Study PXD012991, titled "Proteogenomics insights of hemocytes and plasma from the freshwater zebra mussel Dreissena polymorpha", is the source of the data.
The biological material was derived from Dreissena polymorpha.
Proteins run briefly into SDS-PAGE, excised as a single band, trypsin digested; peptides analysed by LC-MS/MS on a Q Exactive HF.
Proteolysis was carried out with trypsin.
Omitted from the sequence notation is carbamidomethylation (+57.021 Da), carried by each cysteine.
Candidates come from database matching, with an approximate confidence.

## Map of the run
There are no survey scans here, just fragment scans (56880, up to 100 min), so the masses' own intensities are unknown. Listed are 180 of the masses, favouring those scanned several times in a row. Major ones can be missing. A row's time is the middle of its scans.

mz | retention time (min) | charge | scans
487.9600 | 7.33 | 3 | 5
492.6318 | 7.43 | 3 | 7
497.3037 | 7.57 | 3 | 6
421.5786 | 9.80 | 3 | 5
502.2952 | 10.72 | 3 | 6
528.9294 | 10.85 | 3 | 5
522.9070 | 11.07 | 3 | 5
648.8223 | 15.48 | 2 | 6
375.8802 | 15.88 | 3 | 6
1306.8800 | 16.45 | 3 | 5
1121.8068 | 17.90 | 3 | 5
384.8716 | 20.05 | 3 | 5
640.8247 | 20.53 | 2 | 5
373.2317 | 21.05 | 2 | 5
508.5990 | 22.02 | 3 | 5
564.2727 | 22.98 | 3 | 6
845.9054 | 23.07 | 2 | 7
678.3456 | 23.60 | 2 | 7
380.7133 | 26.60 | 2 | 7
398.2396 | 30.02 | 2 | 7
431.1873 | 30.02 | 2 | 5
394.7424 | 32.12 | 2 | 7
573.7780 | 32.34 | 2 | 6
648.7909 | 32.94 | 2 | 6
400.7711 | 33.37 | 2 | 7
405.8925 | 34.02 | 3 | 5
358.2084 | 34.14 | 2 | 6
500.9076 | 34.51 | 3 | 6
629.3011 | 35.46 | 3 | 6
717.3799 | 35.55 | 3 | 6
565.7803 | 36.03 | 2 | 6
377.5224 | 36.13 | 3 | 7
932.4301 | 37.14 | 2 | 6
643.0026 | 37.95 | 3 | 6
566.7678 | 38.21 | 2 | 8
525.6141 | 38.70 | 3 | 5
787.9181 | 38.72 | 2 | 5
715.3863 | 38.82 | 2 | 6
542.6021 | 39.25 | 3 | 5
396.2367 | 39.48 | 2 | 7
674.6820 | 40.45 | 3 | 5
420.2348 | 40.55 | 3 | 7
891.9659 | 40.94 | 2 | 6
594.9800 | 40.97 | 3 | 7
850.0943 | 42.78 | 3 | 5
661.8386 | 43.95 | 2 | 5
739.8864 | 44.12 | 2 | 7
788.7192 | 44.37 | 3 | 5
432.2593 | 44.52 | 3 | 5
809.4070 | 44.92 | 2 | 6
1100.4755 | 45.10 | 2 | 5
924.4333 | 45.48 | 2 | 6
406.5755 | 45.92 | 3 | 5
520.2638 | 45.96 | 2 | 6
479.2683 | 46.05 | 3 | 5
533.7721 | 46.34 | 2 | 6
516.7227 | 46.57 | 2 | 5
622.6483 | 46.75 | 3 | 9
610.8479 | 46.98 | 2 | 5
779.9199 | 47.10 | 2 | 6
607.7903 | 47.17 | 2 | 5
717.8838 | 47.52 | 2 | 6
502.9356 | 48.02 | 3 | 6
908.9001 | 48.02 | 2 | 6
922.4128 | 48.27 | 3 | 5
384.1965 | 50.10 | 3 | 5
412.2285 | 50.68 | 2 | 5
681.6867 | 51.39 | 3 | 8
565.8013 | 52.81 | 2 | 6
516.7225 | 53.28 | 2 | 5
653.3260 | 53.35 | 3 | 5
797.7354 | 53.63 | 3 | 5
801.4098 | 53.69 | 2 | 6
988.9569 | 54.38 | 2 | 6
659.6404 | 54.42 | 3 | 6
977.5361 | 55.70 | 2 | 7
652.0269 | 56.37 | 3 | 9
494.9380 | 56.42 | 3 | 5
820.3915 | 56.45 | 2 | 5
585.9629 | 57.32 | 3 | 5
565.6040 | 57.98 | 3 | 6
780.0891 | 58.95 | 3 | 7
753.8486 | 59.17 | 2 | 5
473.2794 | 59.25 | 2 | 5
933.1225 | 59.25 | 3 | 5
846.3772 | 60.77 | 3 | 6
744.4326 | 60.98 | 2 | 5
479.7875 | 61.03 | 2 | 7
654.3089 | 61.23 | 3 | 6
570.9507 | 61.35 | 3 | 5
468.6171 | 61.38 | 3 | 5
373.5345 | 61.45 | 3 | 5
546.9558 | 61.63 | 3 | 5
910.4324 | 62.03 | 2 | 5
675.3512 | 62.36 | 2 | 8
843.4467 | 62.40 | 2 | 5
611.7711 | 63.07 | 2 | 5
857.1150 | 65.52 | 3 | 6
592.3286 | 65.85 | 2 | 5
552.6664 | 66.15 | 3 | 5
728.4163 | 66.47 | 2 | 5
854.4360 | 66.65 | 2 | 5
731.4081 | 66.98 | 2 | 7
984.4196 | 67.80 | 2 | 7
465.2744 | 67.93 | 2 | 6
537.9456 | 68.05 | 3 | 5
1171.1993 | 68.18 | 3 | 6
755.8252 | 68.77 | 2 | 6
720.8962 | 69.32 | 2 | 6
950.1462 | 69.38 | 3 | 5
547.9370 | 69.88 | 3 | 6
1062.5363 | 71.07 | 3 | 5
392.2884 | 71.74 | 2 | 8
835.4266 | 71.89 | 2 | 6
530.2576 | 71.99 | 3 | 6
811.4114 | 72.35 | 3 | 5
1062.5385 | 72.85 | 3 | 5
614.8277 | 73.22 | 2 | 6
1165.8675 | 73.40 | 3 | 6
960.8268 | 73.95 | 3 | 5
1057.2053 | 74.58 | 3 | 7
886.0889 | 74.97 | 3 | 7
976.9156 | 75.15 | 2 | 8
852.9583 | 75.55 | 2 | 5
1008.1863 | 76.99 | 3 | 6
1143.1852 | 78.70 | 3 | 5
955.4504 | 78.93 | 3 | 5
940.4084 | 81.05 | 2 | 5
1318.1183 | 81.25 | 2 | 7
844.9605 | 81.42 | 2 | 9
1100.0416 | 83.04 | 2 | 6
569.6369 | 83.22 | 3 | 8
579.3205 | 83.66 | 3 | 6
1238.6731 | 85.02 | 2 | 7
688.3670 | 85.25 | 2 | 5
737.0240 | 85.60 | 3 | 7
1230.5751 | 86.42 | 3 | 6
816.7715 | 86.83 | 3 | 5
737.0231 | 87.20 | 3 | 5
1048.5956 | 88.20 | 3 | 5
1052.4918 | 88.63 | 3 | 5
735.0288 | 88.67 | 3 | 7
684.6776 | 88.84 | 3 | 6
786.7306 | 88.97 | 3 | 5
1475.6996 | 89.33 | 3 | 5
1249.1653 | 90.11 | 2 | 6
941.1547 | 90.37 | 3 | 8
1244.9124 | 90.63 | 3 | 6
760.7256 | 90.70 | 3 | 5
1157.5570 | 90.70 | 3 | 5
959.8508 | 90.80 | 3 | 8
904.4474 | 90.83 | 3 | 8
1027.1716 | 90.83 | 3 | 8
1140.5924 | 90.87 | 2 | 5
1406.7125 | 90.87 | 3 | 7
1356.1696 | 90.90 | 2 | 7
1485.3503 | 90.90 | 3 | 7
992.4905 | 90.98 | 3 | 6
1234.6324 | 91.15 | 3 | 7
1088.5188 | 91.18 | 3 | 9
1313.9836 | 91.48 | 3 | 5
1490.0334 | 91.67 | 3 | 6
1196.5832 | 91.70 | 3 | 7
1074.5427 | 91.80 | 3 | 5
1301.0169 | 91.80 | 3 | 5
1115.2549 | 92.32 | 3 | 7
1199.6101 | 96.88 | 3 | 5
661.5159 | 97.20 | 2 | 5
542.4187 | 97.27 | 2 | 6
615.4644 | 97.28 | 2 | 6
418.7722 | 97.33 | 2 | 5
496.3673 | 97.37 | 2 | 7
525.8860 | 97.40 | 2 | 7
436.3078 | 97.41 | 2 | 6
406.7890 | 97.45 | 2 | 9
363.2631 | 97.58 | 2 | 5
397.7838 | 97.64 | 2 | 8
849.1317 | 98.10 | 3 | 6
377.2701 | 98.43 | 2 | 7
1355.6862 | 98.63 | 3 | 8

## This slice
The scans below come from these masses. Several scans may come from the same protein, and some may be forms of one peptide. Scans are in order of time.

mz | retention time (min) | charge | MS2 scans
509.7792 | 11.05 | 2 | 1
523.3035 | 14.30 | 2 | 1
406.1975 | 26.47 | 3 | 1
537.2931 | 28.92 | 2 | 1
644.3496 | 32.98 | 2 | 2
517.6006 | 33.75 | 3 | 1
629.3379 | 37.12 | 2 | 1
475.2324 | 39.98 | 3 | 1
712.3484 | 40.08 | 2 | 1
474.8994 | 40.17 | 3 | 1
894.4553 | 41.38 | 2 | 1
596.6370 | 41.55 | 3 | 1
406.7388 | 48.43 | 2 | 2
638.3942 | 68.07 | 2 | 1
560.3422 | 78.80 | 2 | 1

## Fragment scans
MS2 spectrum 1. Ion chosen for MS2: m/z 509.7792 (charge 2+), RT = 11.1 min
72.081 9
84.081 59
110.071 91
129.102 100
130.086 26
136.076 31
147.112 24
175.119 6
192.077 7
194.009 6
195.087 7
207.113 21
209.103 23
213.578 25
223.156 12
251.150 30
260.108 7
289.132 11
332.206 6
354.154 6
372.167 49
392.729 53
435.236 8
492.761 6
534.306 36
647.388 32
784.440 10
Peptide: YAHIVCKK
Reliability: 0.99
Other contenders: none in contention
Source protein: Small ribosomal subunit protein uS13 (DPMN_152535, A0A9D4FJ26)
Annotation: {"imm. V": 72.081, "imm. K-17": 84.081, "imm. H": 110.071, "y1-18": 129.102, "y1-17": 130.086, "imm. Y": 136.076, "y1": 147.112, "a2": 207.113, "int AH": 209.103, "int HI-28": 223.156, "int HI": 251.150, "int VC": 260.108, "int CK": 289.132, "b3-18": 354.154, "b3": 372.167, "y6^2": 392.729, "y3": 435.236, "y4": 534.306, "y5": 647.388, "y6": 784.440}

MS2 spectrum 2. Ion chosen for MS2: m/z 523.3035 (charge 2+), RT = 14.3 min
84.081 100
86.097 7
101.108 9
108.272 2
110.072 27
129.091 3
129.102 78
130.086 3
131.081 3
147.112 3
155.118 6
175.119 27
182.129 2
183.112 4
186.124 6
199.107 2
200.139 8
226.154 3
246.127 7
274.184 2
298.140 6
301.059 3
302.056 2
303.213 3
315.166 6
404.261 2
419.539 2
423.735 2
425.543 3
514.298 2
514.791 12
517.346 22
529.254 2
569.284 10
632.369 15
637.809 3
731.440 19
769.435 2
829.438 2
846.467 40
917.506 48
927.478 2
Peptide: KADVDLTKR
Reliability: 0.99
Other contenders: none in contention
Source protein: Small ribosomal subunit protein uS13 (DPMN_152535, A0A9D4FJ26)
Annotation: {"imm. K-17": 84.081, "imm. L/I": 86.097, "a1": 101.108, "y1": 175.119, "b2-18": 182.129, "b2-17": 183.112, "b4-17^2": 199.107, "b2": 200.139, "b3-17": 298.140, "y2": 303.213, "b3": 315.166, "y3": 404.261, "y7^2": 423.735, "precursor-18^2": 514.298, "precursor-17^2": 514.791, "y4": 517.346, "b5": 529.254, "y5": 632.369, "y6": 731.440, "y7-17": 829.438, "y7": 846.467, "y8": 917.506}

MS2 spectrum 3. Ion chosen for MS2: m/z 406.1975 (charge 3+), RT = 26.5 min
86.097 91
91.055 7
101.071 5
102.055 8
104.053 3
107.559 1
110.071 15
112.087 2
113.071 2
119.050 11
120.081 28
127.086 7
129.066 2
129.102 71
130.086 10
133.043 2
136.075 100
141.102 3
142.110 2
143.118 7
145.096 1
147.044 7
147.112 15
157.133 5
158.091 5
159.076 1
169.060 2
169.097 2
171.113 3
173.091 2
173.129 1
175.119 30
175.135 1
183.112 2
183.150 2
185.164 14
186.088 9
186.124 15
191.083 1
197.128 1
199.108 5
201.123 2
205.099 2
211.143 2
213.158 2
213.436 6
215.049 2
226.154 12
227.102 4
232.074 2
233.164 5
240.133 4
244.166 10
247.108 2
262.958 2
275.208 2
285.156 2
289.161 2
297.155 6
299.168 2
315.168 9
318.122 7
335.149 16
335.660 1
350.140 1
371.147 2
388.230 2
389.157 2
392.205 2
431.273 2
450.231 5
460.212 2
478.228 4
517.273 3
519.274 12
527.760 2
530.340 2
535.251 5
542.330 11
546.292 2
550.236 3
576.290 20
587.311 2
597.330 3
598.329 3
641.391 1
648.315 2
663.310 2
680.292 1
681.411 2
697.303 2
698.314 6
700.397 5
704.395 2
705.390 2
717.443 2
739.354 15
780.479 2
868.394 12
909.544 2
Peptide: YGKEYGLACR
Reliability: 0.99
Other contenders: none in contention
Source protein: IST1 homolog (DPMN_050115, A0A9D4HLY6)
Annotation: {"imm. L/I": 86.097, "imm. E": 102.055, "imm. R-17": 112.087, "imm. C(cam)": 133.043, "imm. Y": 136.075, "int GL-28": 143.118, "y1-17": 158.091, "int GL": 171.113, "y1": 175.119, "int GK": 186.124, "int AC": 232.074, "int GKE-18": 297.155, "int GKE": 315.168, "y2-17": 318.122, "y2": 335.149, "y3-17": 389.157, "a4": 450.231, "b4": 478.228, "y4": 519.274, "y5": 576.290, "b6": 698.314, "y6": 739.354, "y7": 868.394}

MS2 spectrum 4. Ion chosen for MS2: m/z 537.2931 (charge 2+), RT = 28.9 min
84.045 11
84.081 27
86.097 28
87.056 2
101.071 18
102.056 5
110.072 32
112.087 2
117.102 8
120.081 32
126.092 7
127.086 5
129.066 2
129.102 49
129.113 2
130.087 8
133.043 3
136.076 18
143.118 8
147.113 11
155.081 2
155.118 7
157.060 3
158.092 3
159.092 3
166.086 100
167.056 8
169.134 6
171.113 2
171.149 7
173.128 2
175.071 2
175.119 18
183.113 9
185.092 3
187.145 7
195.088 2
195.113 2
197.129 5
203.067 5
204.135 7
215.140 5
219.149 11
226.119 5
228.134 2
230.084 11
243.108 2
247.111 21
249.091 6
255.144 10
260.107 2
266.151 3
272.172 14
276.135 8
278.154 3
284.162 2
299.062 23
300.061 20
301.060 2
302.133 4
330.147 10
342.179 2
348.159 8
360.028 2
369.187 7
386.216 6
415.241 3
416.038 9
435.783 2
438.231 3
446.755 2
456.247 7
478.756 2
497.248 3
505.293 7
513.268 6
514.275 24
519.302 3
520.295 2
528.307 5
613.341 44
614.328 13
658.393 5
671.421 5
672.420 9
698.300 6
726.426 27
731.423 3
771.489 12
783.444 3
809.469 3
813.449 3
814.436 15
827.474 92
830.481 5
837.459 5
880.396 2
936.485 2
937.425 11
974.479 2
Peptide: VM(ox)TIVQNPR
Reliability: 0.99
Other contenders: none in contention
Source protein: Small ribosomal subunit protein uS13 (DPMN_152535, A0A9D4FJ26)
Annotation: {"imm. Q-17": 84.045, "imm. L/I": 86.097, "imm. N": 87.056, "imm. Q": 101.071, "imm. R-17": 112.087, "imm. R": 129.113, "y1-17": 158.092, "y1": 175.119, "b2-64": 183.113, "b2": 247.111, "y2-17": 255.144, "y2": 272.172, "b3-64": 284.162, "b3-18": 330.147, "int VQN": 342.179, "b3": 348.159, "y3-17": 369.187, "y3": 386.216, "y8-18^2": 478.756, "y4-17": 497.248, "precursor-64^2": 505.293, "y4": 514.275, "y5": 613.341, "y6": 726.426, "y7-18": 809.469, "y7": 827.474}

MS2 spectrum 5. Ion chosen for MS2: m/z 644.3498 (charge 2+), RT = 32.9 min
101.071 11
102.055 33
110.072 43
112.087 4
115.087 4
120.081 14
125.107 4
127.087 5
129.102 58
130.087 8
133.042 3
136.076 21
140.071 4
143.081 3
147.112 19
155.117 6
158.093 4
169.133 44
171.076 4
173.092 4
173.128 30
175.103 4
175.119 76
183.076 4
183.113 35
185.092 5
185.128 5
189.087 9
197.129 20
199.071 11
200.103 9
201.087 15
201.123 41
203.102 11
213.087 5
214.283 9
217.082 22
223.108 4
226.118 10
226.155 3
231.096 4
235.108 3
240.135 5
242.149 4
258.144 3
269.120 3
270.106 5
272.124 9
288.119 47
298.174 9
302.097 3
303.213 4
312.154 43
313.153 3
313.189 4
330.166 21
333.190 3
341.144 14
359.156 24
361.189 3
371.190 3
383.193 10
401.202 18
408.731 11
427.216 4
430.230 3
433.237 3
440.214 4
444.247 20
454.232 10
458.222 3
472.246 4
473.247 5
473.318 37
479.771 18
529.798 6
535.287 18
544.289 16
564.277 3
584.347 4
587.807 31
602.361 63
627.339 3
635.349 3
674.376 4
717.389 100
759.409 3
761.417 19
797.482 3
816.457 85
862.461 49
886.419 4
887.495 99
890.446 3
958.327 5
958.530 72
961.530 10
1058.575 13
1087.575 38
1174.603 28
Peptide: LSEAAVDEGLKR
Reliability: 0.99
Other contenders: none in contention
Source protein: Uncharacterized protein (DPMN_084086, A0A9D4BI99)
Annotation: {"imm. E": 102.055, "imm. R-17": 112.087, "int AA-28": 115.087, "int AA": 143.081, "y1-17": 158.093, "int EA-28": 173.092, "a2": 173.128, "y1": 175.119, "int EA-18": 183.076, "b2-18": 183.113, "int SE-28": 189.087, "int SE-18": 199.071, "int EA": 201.087, "b2": 201.123, "int SE": 217.082, "int AAV": 242.149, "int SEA-18": 270.106, "int EAA": 272.124, "int SEA": 288.119, "int DEG": 302.097, "y2": 303.213, "b3-18": 312.154, "b3": 330.166, "int SEAA": 359.156, "int EAAV": 371.190, "b4-18": 383.193, "b4": 401.202, "y7^2": 408.731, "y8^2": 444.247, "b5-18": 454.232, "y4": 473.318, "y9^2": 479.771, "y10-18^2": 535.287, "y10^2": 544.289, "y5-18": 584.347, "y11^2": 587.807, "y5": 602.361, "precursor-18^2": 635.349, "y6": 717.389, "y7": 816.457, "y8": 887.495, "y9": 958.530, "y10": 1087.575, "y11": 1174.603}

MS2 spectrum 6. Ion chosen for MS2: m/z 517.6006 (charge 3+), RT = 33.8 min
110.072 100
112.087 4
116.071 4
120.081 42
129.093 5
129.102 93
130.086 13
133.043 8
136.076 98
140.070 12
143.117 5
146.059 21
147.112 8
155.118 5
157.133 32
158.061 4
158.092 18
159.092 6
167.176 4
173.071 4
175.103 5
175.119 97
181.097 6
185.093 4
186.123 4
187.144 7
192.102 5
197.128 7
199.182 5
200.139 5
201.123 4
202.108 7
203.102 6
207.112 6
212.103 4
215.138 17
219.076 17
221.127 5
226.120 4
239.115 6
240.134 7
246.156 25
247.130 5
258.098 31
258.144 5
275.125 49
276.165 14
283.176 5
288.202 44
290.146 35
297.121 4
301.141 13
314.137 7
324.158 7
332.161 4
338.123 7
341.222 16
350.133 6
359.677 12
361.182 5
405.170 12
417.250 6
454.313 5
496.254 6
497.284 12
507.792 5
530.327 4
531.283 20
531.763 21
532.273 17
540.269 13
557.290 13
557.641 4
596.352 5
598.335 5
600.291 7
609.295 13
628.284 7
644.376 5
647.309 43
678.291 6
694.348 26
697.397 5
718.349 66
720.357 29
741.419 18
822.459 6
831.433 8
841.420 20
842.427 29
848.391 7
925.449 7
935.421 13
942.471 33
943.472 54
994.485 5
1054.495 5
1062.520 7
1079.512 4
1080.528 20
Peptide: KEIADYIAGGKDDR
Reliability: 0.99
Other contenders: none in contention
Source protein: IST1 homolog (DPMN_050115, A0A9D4HLY6)
Annotation: {"imm. R-17": 112.087, "imm. Y": 136.076, "y1-17": 158.092, "y1": 175.119, "b2-18": 240.134, "b2": 258.144, "y2": 290.146, "y6^2": 324.158, "int ADY": 350.133, "y7^2": 359.677, "y3": 405.170, "b5-17": 540.269, "b5": 557.290, "y6": 647.309, "y7": 718.349, "b6": 720.357, "y8": 831.433, "y9": 994.485}

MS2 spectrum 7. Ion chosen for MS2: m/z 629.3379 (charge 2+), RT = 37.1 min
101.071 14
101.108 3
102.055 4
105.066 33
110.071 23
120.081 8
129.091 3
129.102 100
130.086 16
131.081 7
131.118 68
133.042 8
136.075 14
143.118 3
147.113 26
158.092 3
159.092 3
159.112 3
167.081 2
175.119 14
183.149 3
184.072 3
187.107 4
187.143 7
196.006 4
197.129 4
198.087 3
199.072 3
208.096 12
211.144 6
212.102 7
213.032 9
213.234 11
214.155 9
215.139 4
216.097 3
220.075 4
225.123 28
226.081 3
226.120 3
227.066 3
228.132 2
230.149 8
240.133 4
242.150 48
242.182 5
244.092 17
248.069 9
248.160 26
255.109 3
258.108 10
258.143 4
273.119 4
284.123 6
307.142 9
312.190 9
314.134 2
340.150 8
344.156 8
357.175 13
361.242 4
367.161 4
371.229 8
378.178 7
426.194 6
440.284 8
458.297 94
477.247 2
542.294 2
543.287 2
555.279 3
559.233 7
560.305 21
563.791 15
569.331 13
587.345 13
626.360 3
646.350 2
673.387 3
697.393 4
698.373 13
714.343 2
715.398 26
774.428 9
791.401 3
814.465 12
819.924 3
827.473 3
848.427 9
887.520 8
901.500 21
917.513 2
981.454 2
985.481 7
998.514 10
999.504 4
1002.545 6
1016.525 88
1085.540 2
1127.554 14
Peptide: LQDSVQEPLTK
Reliability: 0.99
Other contenders: none in contention
Source protein: BAR domain-containing protein (DPMN_078121, A0A9D3YRW2)
Annotation: {"imm. Q": 101.071, "imm. K": 101.108, "imm. E": 102.055, "y1-18": 129.102, "y1-17": 130.086, "y1": 147.113, "int SV-28": 159.112, "int PL-28": 183.149, "int SV": 187.107, "int LT-28": 187.143, "int LT-18": 197.129, "int PL": 211.144, "a2": 214.155, "int LT": 215.139, "int QD-28": 216.097, "b2-17": 225.123, "int VQ": 228.132, "y2-18": 230.149, "b2": 242.150, "int QD": 244.092, "y2": 248.160, "int QE": 258.108, "int PLT": 312.190, "b3-17": 340.150, "b3": 357.175, "y3": 361.242, "b4-18": 426.194, "y4-18": 440.284, "y4": 458.297, "y10-18^2": 563.791, "y5-18": 569.331, "y6-18": 697.393, "y6-17": 698.373, "y6": 715.398, "y7": 814.465, "y8": 901.500, "y9-18": 998.514, "y9-17": 999.504, "y9": 1016.525, "y10-17": 1127.554}

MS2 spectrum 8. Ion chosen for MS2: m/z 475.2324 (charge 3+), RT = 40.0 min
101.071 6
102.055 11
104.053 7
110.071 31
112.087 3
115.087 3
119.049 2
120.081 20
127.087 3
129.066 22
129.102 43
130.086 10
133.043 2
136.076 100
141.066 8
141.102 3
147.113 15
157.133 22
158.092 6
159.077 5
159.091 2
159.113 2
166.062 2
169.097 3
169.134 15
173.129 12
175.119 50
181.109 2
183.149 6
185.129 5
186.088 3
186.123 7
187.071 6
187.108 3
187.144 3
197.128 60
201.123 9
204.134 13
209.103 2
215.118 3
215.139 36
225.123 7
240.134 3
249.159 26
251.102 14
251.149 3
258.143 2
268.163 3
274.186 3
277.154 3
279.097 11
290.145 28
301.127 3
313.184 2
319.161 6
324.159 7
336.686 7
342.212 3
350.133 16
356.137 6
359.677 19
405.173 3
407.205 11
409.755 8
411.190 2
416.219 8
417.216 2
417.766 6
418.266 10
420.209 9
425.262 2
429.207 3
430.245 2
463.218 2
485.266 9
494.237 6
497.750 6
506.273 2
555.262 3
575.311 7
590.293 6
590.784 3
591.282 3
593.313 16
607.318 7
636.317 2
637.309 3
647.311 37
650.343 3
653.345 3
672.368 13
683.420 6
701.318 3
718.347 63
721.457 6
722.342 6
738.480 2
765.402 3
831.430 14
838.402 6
Peptide: EIADYIAGGKDDR picked at isotope +1
Reliability: 0.99
Other contenders: none in contention
Source protein: IST1 homolog (DPMN_050115, A0A9D4HLY6)
Annotation: {"a1": 102.055, "imm. R-17": 112.087, "imm. Y": 136.076, "y1-17": 158.092, "y1": 175.119, "int AGG": 186.088, "a2": 215.139, "b2-18": 225.123, "y2": 290.145, "y6^2": 324.159, "int ADY": 350.133, "y7^2": 359.677, "y3": 405.173, "b4-18": 411.190, "y8^2": 416.219, "int IADY": 463.218, "y9^2": 497.750, "y10^2": 555.262, "y5": 590.293, "y11^2": 590.784, "y11^2 M+1": 591.282, "y6": 647.311, "y7-17": 701.318, "y7": 718.347, "y8": 831.430}

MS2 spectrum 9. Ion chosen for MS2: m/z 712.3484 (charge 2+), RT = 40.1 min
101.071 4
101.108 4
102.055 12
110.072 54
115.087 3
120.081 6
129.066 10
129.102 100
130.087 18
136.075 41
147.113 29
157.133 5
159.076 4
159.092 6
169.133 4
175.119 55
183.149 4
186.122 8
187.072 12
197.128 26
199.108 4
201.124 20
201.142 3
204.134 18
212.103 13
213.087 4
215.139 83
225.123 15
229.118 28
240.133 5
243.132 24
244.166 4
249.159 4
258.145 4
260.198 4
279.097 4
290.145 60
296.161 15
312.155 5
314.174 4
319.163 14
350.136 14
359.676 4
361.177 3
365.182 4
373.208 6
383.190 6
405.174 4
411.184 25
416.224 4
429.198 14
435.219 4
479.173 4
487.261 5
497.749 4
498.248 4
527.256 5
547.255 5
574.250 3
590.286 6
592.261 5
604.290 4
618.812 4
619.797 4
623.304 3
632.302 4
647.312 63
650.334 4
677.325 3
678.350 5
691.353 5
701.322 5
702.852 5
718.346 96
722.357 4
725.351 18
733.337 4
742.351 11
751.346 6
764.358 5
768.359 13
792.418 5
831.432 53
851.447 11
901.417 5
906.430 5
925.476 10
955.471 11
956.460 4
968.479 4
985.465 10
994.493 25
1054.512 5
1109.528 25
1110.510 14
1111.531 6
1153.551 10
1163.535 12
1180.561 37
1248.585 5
Peptide: EIADYIAGGKDDR picked at isotope +1
Reliability: 0.99
Other contenders: none in contention
Source protein: IST1 homolog (DPMN_050115, A0A9D4HLY6)
Annotation: {"int AG-28": 101.071, "imm. K": 101.108, "a1": 102.055, "int AG": 129.066, "imm. Y": 136.075, "int AD-28": 159.076, "y1": 175.119, "int GK": 186.122, "int AD": 187.072, "a2": 215.139, "b2-18": 225.123, "b2": 243.132, "int DY": 279.097, "y2": 290.145, "b3-18": 296.161, "b3": 314.174, "int ADY": 350.136, "y7^2": 359.676, "y3": 405.174, "b4-18": 411.184, "y8^2": 416.224, "b4": 429.198, "y9^2": 497.749, "y9^2 M+1": 498.248, "b5-18": 574.250, "y5": 590.286, "b5": 592.261, "y6": 647.312, "y7-17": 701.322, "precursor-18^2": 702.852, "y7": 718.346, "y8": 831.432, "y9": 994.493, "y10": 1109.528, "y11-17": 1163.535, "y11": 1180.561, "b12": 1248.585}

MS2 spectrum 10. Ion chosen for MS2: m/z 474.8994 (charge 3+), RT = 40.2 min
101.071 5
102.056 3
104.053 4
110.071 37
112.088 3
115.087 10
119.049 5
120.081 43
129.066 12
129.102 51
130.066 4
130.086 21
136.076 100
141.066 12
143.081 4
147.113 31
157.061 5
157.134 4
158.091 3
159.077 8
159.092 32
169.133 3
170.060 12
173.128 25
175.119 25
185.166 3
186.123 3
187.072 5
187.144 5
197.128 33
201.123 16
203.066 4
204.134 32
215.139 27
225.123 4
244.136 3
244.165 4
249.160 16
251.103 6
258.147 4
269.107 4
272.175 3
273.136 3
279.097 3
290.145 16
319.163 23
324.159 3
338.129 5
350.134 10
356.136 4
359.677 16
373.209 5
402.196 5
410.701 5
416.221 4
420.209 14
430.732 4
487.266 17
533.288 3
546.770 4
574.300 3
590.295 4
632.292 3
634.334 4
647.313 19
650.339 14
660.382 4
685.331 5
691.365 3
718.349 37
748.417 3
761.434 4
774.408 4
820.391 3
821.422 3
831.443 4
Relative to scan 6, this peptide measures about 128.10 Da lighter. The peaks in common include that scan's y1, y2, y6, y6^2, y7, y7^2 and y8.
Peptide: EIADYIAGGKDDR
Reliability: 0.99
Other contenders: none in contention
Source protein: IST1 homolog (DPMN_050115, A0A9D4HLY6)
Annotation: {"a1": 102.056, "imm. R-17": 112.088, "imm. Y": 136.076, "y1-17": 158.091, "y1": 175.119, "a2": 215.139, "b2-18": 225.123, "y2": 290.145, "y6^2": 324.159, "int ADY": 350.134, "y7^2": 359.677, "y8^2": 416.221, "y5": 590.295, "y6": 647.313, "y7": 718.349, "y8": 831.443}

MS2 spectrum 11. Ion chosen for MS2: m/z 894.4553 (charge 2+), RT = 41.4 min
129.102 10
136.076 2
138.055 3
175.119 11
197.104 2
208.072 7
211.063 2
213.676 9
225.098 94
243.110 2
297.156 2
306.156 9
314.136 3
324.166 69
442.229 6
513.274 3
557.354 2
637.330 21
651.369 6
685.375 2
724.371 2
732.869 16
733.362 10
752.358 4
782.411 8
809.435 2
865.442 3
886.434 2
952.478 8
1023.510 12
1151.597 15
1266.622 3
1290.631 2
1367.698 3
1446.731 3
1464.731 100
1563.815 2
Peptide: SHVPTDKASIDSFVER
Reliability: 0.90
Other contenders: none in contention
Source protein: Uncharacterized protein (DPMN_084086, A0A9D4BI99)
Annotation: {"y1": 175.119, "a2": 197.104, "b2": 225.098, "b3-18": 306.156, "int PTD": 314.136, "b3": 324.166, "int PTDK": 442.229, "y5": 637.330, "y13^2": 732.869, "y6": 752.358, "y14^2": 782.411, "y7": 865.442, "y8": 952.478, "y9": 1023.510, "y10": 1151.597, "y11": 1266.622, "y13-18": 1446.731, "y13": 1464.731}

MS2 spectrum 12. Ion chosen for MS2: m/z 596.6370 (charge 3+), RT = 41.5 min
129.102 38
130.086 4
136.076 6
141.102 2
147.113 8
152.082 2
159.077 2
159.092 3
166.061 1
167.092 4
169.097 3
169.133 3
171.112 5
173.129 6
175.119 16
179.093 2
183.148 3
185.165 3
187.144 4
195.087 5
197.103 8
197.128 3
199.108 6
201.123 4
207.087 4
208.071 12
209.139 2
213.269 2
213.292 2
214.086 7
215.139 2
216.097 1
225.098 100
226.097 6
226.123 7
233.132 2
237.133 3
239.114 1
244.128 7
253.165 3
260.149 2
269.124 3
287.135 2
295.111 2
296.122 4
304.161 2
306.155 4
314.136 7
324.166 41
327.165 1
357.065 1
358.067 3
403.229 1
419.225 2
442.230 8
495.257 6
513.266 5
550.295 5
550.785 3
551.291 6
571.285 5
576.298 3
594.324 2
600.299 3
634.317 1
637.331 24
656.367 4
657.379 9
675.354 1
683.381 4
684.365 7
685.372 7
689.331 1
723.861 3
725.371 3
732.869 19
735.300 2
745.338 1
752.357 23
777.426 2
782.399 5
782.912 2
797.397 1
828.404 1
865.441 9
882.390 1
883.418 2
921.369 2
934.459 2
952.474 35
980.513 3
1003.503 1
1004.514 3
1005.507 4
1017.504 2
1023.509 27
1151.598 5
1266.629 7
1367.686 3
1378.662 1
The same neutral mass as scan 11, at another charge and at about the same time. The peaks in common include scan 11's y6, y7, y8, y9, y10, y11, y13^2 and y14^2.
Peptide: SHVPTDKASIDSFVER
Reliability: 0.99
Other contenders: none in contention
Source protein: Uncharacterized protein (DPMN_084086, A0A9D4BI99)
Annotation: {"int AS": 159.077, "int VP-28": 169.133, "int PT-28": 171.112, "int SI-28": 173.129, "y1": 175.119, "a2": 197.103, "int VP": 197.128, "int PT": 199.108, "int SI": 201.123, "b2-18": 207.087, "int HV-28": 209.139, "b2": 225.098, "int HV": 237.133, "int DK": 244.128, "y2-17": 287.135, "int PTD-18": 296.122, "y2": 304.161, "b3-18": 306.155, "int PTD": 314.136, "b3": 324.166, "y3": 403.229, "int PTDK": 442.230, "int PTDKA": 513.266, "y4": 550.295, "int PTDKAS": 600.299, "y5": 637.331, "y13-18^2": 723.861, "y13^2": 732.869, "y6": 752.357, "y14^2": 782.399, "y7": 865.441, "y8-18": 934.459, "y8": 952.474, "y9-18": 1005.507, "y9": 1023.509, "y10": 1151.598, "y11": 1266.629, "y12": 1367.686}

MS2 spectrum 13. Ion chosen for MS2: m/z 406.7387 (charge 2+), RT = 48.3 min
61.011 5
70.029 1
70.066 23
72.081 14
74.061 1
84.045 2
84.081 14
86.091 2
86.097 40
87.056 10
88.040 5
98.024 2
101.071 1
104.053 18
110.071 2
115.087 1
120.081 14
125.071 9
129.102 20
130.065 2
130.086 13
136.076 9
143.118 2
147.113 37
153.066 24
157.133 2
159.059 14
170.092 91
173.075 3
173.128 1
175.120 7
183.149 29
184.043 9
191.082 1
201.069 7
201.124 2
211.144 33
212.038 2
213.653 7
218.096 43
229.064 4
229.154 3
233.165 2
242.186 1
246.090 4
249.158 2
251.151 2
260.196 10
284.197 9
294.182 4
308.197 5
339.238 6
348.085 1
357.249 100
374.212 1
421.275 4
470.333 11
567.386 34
Peptide: NMPLPLK
Reliability: 0.99
Other contenders: none in contention
Source protein: Phenylalanyl tRNA synthetase beta chain core domain-containing protein (DPMN_130578, A0A9D4H7U7)
Annotation: {"imm. P": 70.066, "imm. K-17": 84.081, "imm. L/I": 86.097, "a1": 87.056, "imm. M": 104.053, "y1-18": 129.102, "y1-17": 130.086, "y1": 147.113, "int PL-28": 183.149, "int PL": 211.144, "a2": 218.096, "b2-17": 229.064, "y2-18": 242.186, "b2": 246.090, "y2": 260.196, "y5^2": 284.197, "int PLP": 308.197, "y3-18": 339.238, "y3": 357.249, "y4": 470.333, "y5": 567.386}

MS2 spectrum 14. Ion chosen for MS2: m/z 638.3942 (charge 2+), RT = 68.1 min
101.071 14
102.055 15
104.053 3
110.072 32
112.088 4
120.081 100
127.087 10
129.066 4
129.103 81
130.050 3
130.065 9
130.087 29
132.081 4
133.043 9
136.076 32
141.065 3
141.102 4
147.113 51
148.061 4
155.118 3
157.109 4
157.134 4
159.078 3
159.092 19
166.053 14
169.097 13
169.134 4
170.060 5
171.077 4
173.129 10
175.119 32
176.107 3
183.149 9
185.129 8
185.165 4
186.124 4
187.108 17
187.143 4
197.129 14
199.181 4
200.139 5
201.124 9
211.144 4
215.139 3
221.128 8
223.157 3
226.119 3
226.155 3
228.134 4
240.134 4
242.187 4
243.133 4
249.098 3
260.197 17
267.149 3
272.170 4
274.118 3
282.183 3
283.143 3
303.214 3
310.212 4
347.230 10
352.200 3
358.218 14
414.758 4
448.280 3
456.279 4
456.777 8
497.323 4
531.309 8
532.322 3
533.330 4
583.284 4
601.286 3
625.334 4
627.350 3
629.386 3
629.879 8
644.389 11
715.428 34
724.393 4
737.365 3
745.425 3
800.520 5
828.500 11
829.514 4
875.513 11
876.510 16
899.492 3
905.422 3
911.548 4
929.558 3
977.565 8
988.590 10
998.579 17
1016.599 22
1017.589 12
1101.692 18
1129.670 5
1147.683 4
Peptide: RNILFALTSIK
Reliability: 0.99
Other contenders: none in contention
Source protein: Small ribosomal subunit protein uS13 (DPMN_152535, A0A9D4FJ26)
Annotation: {"imm. R-17": 112.088, "imm. F": 120.081, "y1-18": 129.103, "y1-17": 130.087, "y1": 147.113, "y2-18": 242.187, "y2": 260.197, "y3": 347.230, "b6^2": 358.218, "b7^2": 414.758, "y4": 448.280, "b8-18^2": 456.279, "b8-17^2": 456.777, "b4": 497.323, "b5-17": 627.350, "precursor-18^2": 629.386, "precursor-17^2": 629.879, "b5": 644.389, "b6": 715.428, "a7": 800.520, "b7": 828.500, "y8-17": 875.513, "b8-18": 911.548, "b8": 929.558, "y9-17": 988.590, "b9-18": 998.579, "b9": 1016.599, "b10": 1129.670}

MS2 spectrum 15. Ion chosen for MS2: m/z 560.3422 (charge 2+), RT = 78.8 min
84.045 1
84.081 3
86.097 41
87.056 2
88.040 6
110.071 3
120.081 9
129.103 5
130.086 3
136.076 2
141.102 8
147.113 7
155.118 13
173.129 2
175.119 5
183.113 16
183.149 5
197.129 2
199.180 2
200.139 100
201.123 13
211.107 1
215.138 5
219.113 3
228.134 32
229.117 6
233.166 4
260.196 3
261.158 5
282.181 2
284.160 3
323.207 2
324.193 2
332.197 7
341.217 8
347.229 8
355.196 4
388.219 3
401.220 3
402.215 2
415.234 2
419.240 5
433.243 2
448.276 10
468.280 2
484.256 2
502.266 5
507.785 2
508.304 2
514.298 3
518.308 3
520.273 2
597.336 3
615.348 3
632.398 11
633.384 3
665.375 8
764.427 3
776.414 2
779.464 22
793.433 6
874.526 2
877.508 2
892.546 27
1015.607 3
Compared with scan 14, the neutral mass is about 156.10 Da lighter. The peaks in common include that scan's y1, y2, y3 and y4. Moved by the same mass: that scan's b4 to 341.217 (b3 here).
Peptide: NILFALTSIK
Reliability: 0.99
Other contenders: none in contention
Source protein: Small ribosomal subunit protein uS13 (DPMN_152535, A0A9D4FJ26)
Annotation: {"imm. K-17": 84.081, "imm. L/I": 86.097, "a1": 87.056, "imm. F": 120.081, "y1-18": 129.103, "y1-17": 130.086, "y1": 147.113, "int SI-28": 173.129, "int SI-18": 183.113, "int LT-18": 197.129, "a2": 200.139, "int SI": 201.123, "b2-17": 211.107, "int LT": 215.138, "int FA": 219.113, "b2": 228.134, "int LF-28": 233.166, "y2": 260.196, "int LF": 261.158, "b3-18": 323.207, "b3-17": 324.193, "int LFA": 332.197, "b3": 341.217, "y3": 347.229, "int FALT": 433.243, "y4": 448.276, "y6": 632.398, "y7": 779.464, "y8": 892.546}
Probably mixed in: DIVQFVPFR, 2+, precursor 560.81. Ions: y1 175.119, b2 229.117, y3 419.240, y4 518.308, y5 665.375, y6 793.433

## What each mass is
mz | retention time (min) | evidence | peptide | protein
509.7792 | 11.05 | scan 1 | YAHIVCKK | Small ribosomal subunit protein uS13 (A0A9D4FJ26)
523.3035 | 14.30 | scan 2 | KADVDLTKR | Small ribosomal subunit protein uS13 (A0A9D4FJ26)
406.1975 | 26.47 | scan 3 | YGKEYGLACR | IST1 homolog (A0A9D4HLY6)
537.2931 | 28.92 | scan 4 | VM(ox)TIVQNPR | Small ribosomal subunit protein uS13 (A0A9D4FJ26)
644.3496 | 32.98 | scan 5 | LSEAAVDEGLKR | Uncharacterized protein (A0A9D4BI99)
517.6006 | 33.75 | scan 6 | KEIADYIAGGKDDR | IST1 homolog (A0A9D4HLY6)
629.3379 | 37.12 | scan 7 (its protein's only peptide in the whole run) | LQDSVQEPLTK | BAR domain-containing protein (A0A9D3YRW2) (rests on one peptide)
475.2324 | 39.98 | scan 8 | EIADYIAGGKDDR picked at isotope +1 | IST1 homolog (A0A9D4HLY6)
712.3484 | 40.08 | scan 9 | EIADYIAGGKDDR picked at isotope +1 | IST1 homolog (A0A9D4HLY6)
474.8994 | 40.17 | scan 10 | EIADYIAGGKDDR | IST1 homolog (A0A9D4HLY6)
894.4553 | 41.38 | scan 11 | SHVPTDKASIDSFVER | Uncharacterized protein (A0A9D4BI99)
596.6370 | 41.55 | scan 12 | SHVPTDKASIDSFVER | Uncharacterized protein (A0A9D4BI99)
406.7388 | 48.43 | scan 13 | NMPLPLK | Phenylalanyl tRNA synthetase beta chain core domain-containing protein (A0A9D4H7U7)
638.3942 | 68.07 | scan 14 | RNILFALTSIK | Small ribosomal subunit protein uS13 (A0A9D4FJ26)
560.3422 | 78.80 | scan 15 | NILFALTSIK | Small ribosomal subunit protein uS13 (A0A9D4FJ26)

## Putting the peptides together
- Scans 1, 2, 4, 14 and 15: 5 peptides of Small ribosomal subunit protein uS13 (DPMN_152535, A0A9D4FJ26). These scans cover residues 24-34, 40-55 and 67-75 of its 152 residues.
- Scans 3, 6, 8, 9 and 10: 3 peptides of IST1 homolog (DPMN_050115, A0A9D4HLY6). These scans cover residues 38-51 and 128-137 of its 361 residues.
- Scans 5, 11 and 12: 2 peptides of Uncharacterized protein (DPMN_084086, A0A9D4BI99). These scans cover residues 155-170 and 197-208 of its 233 residues.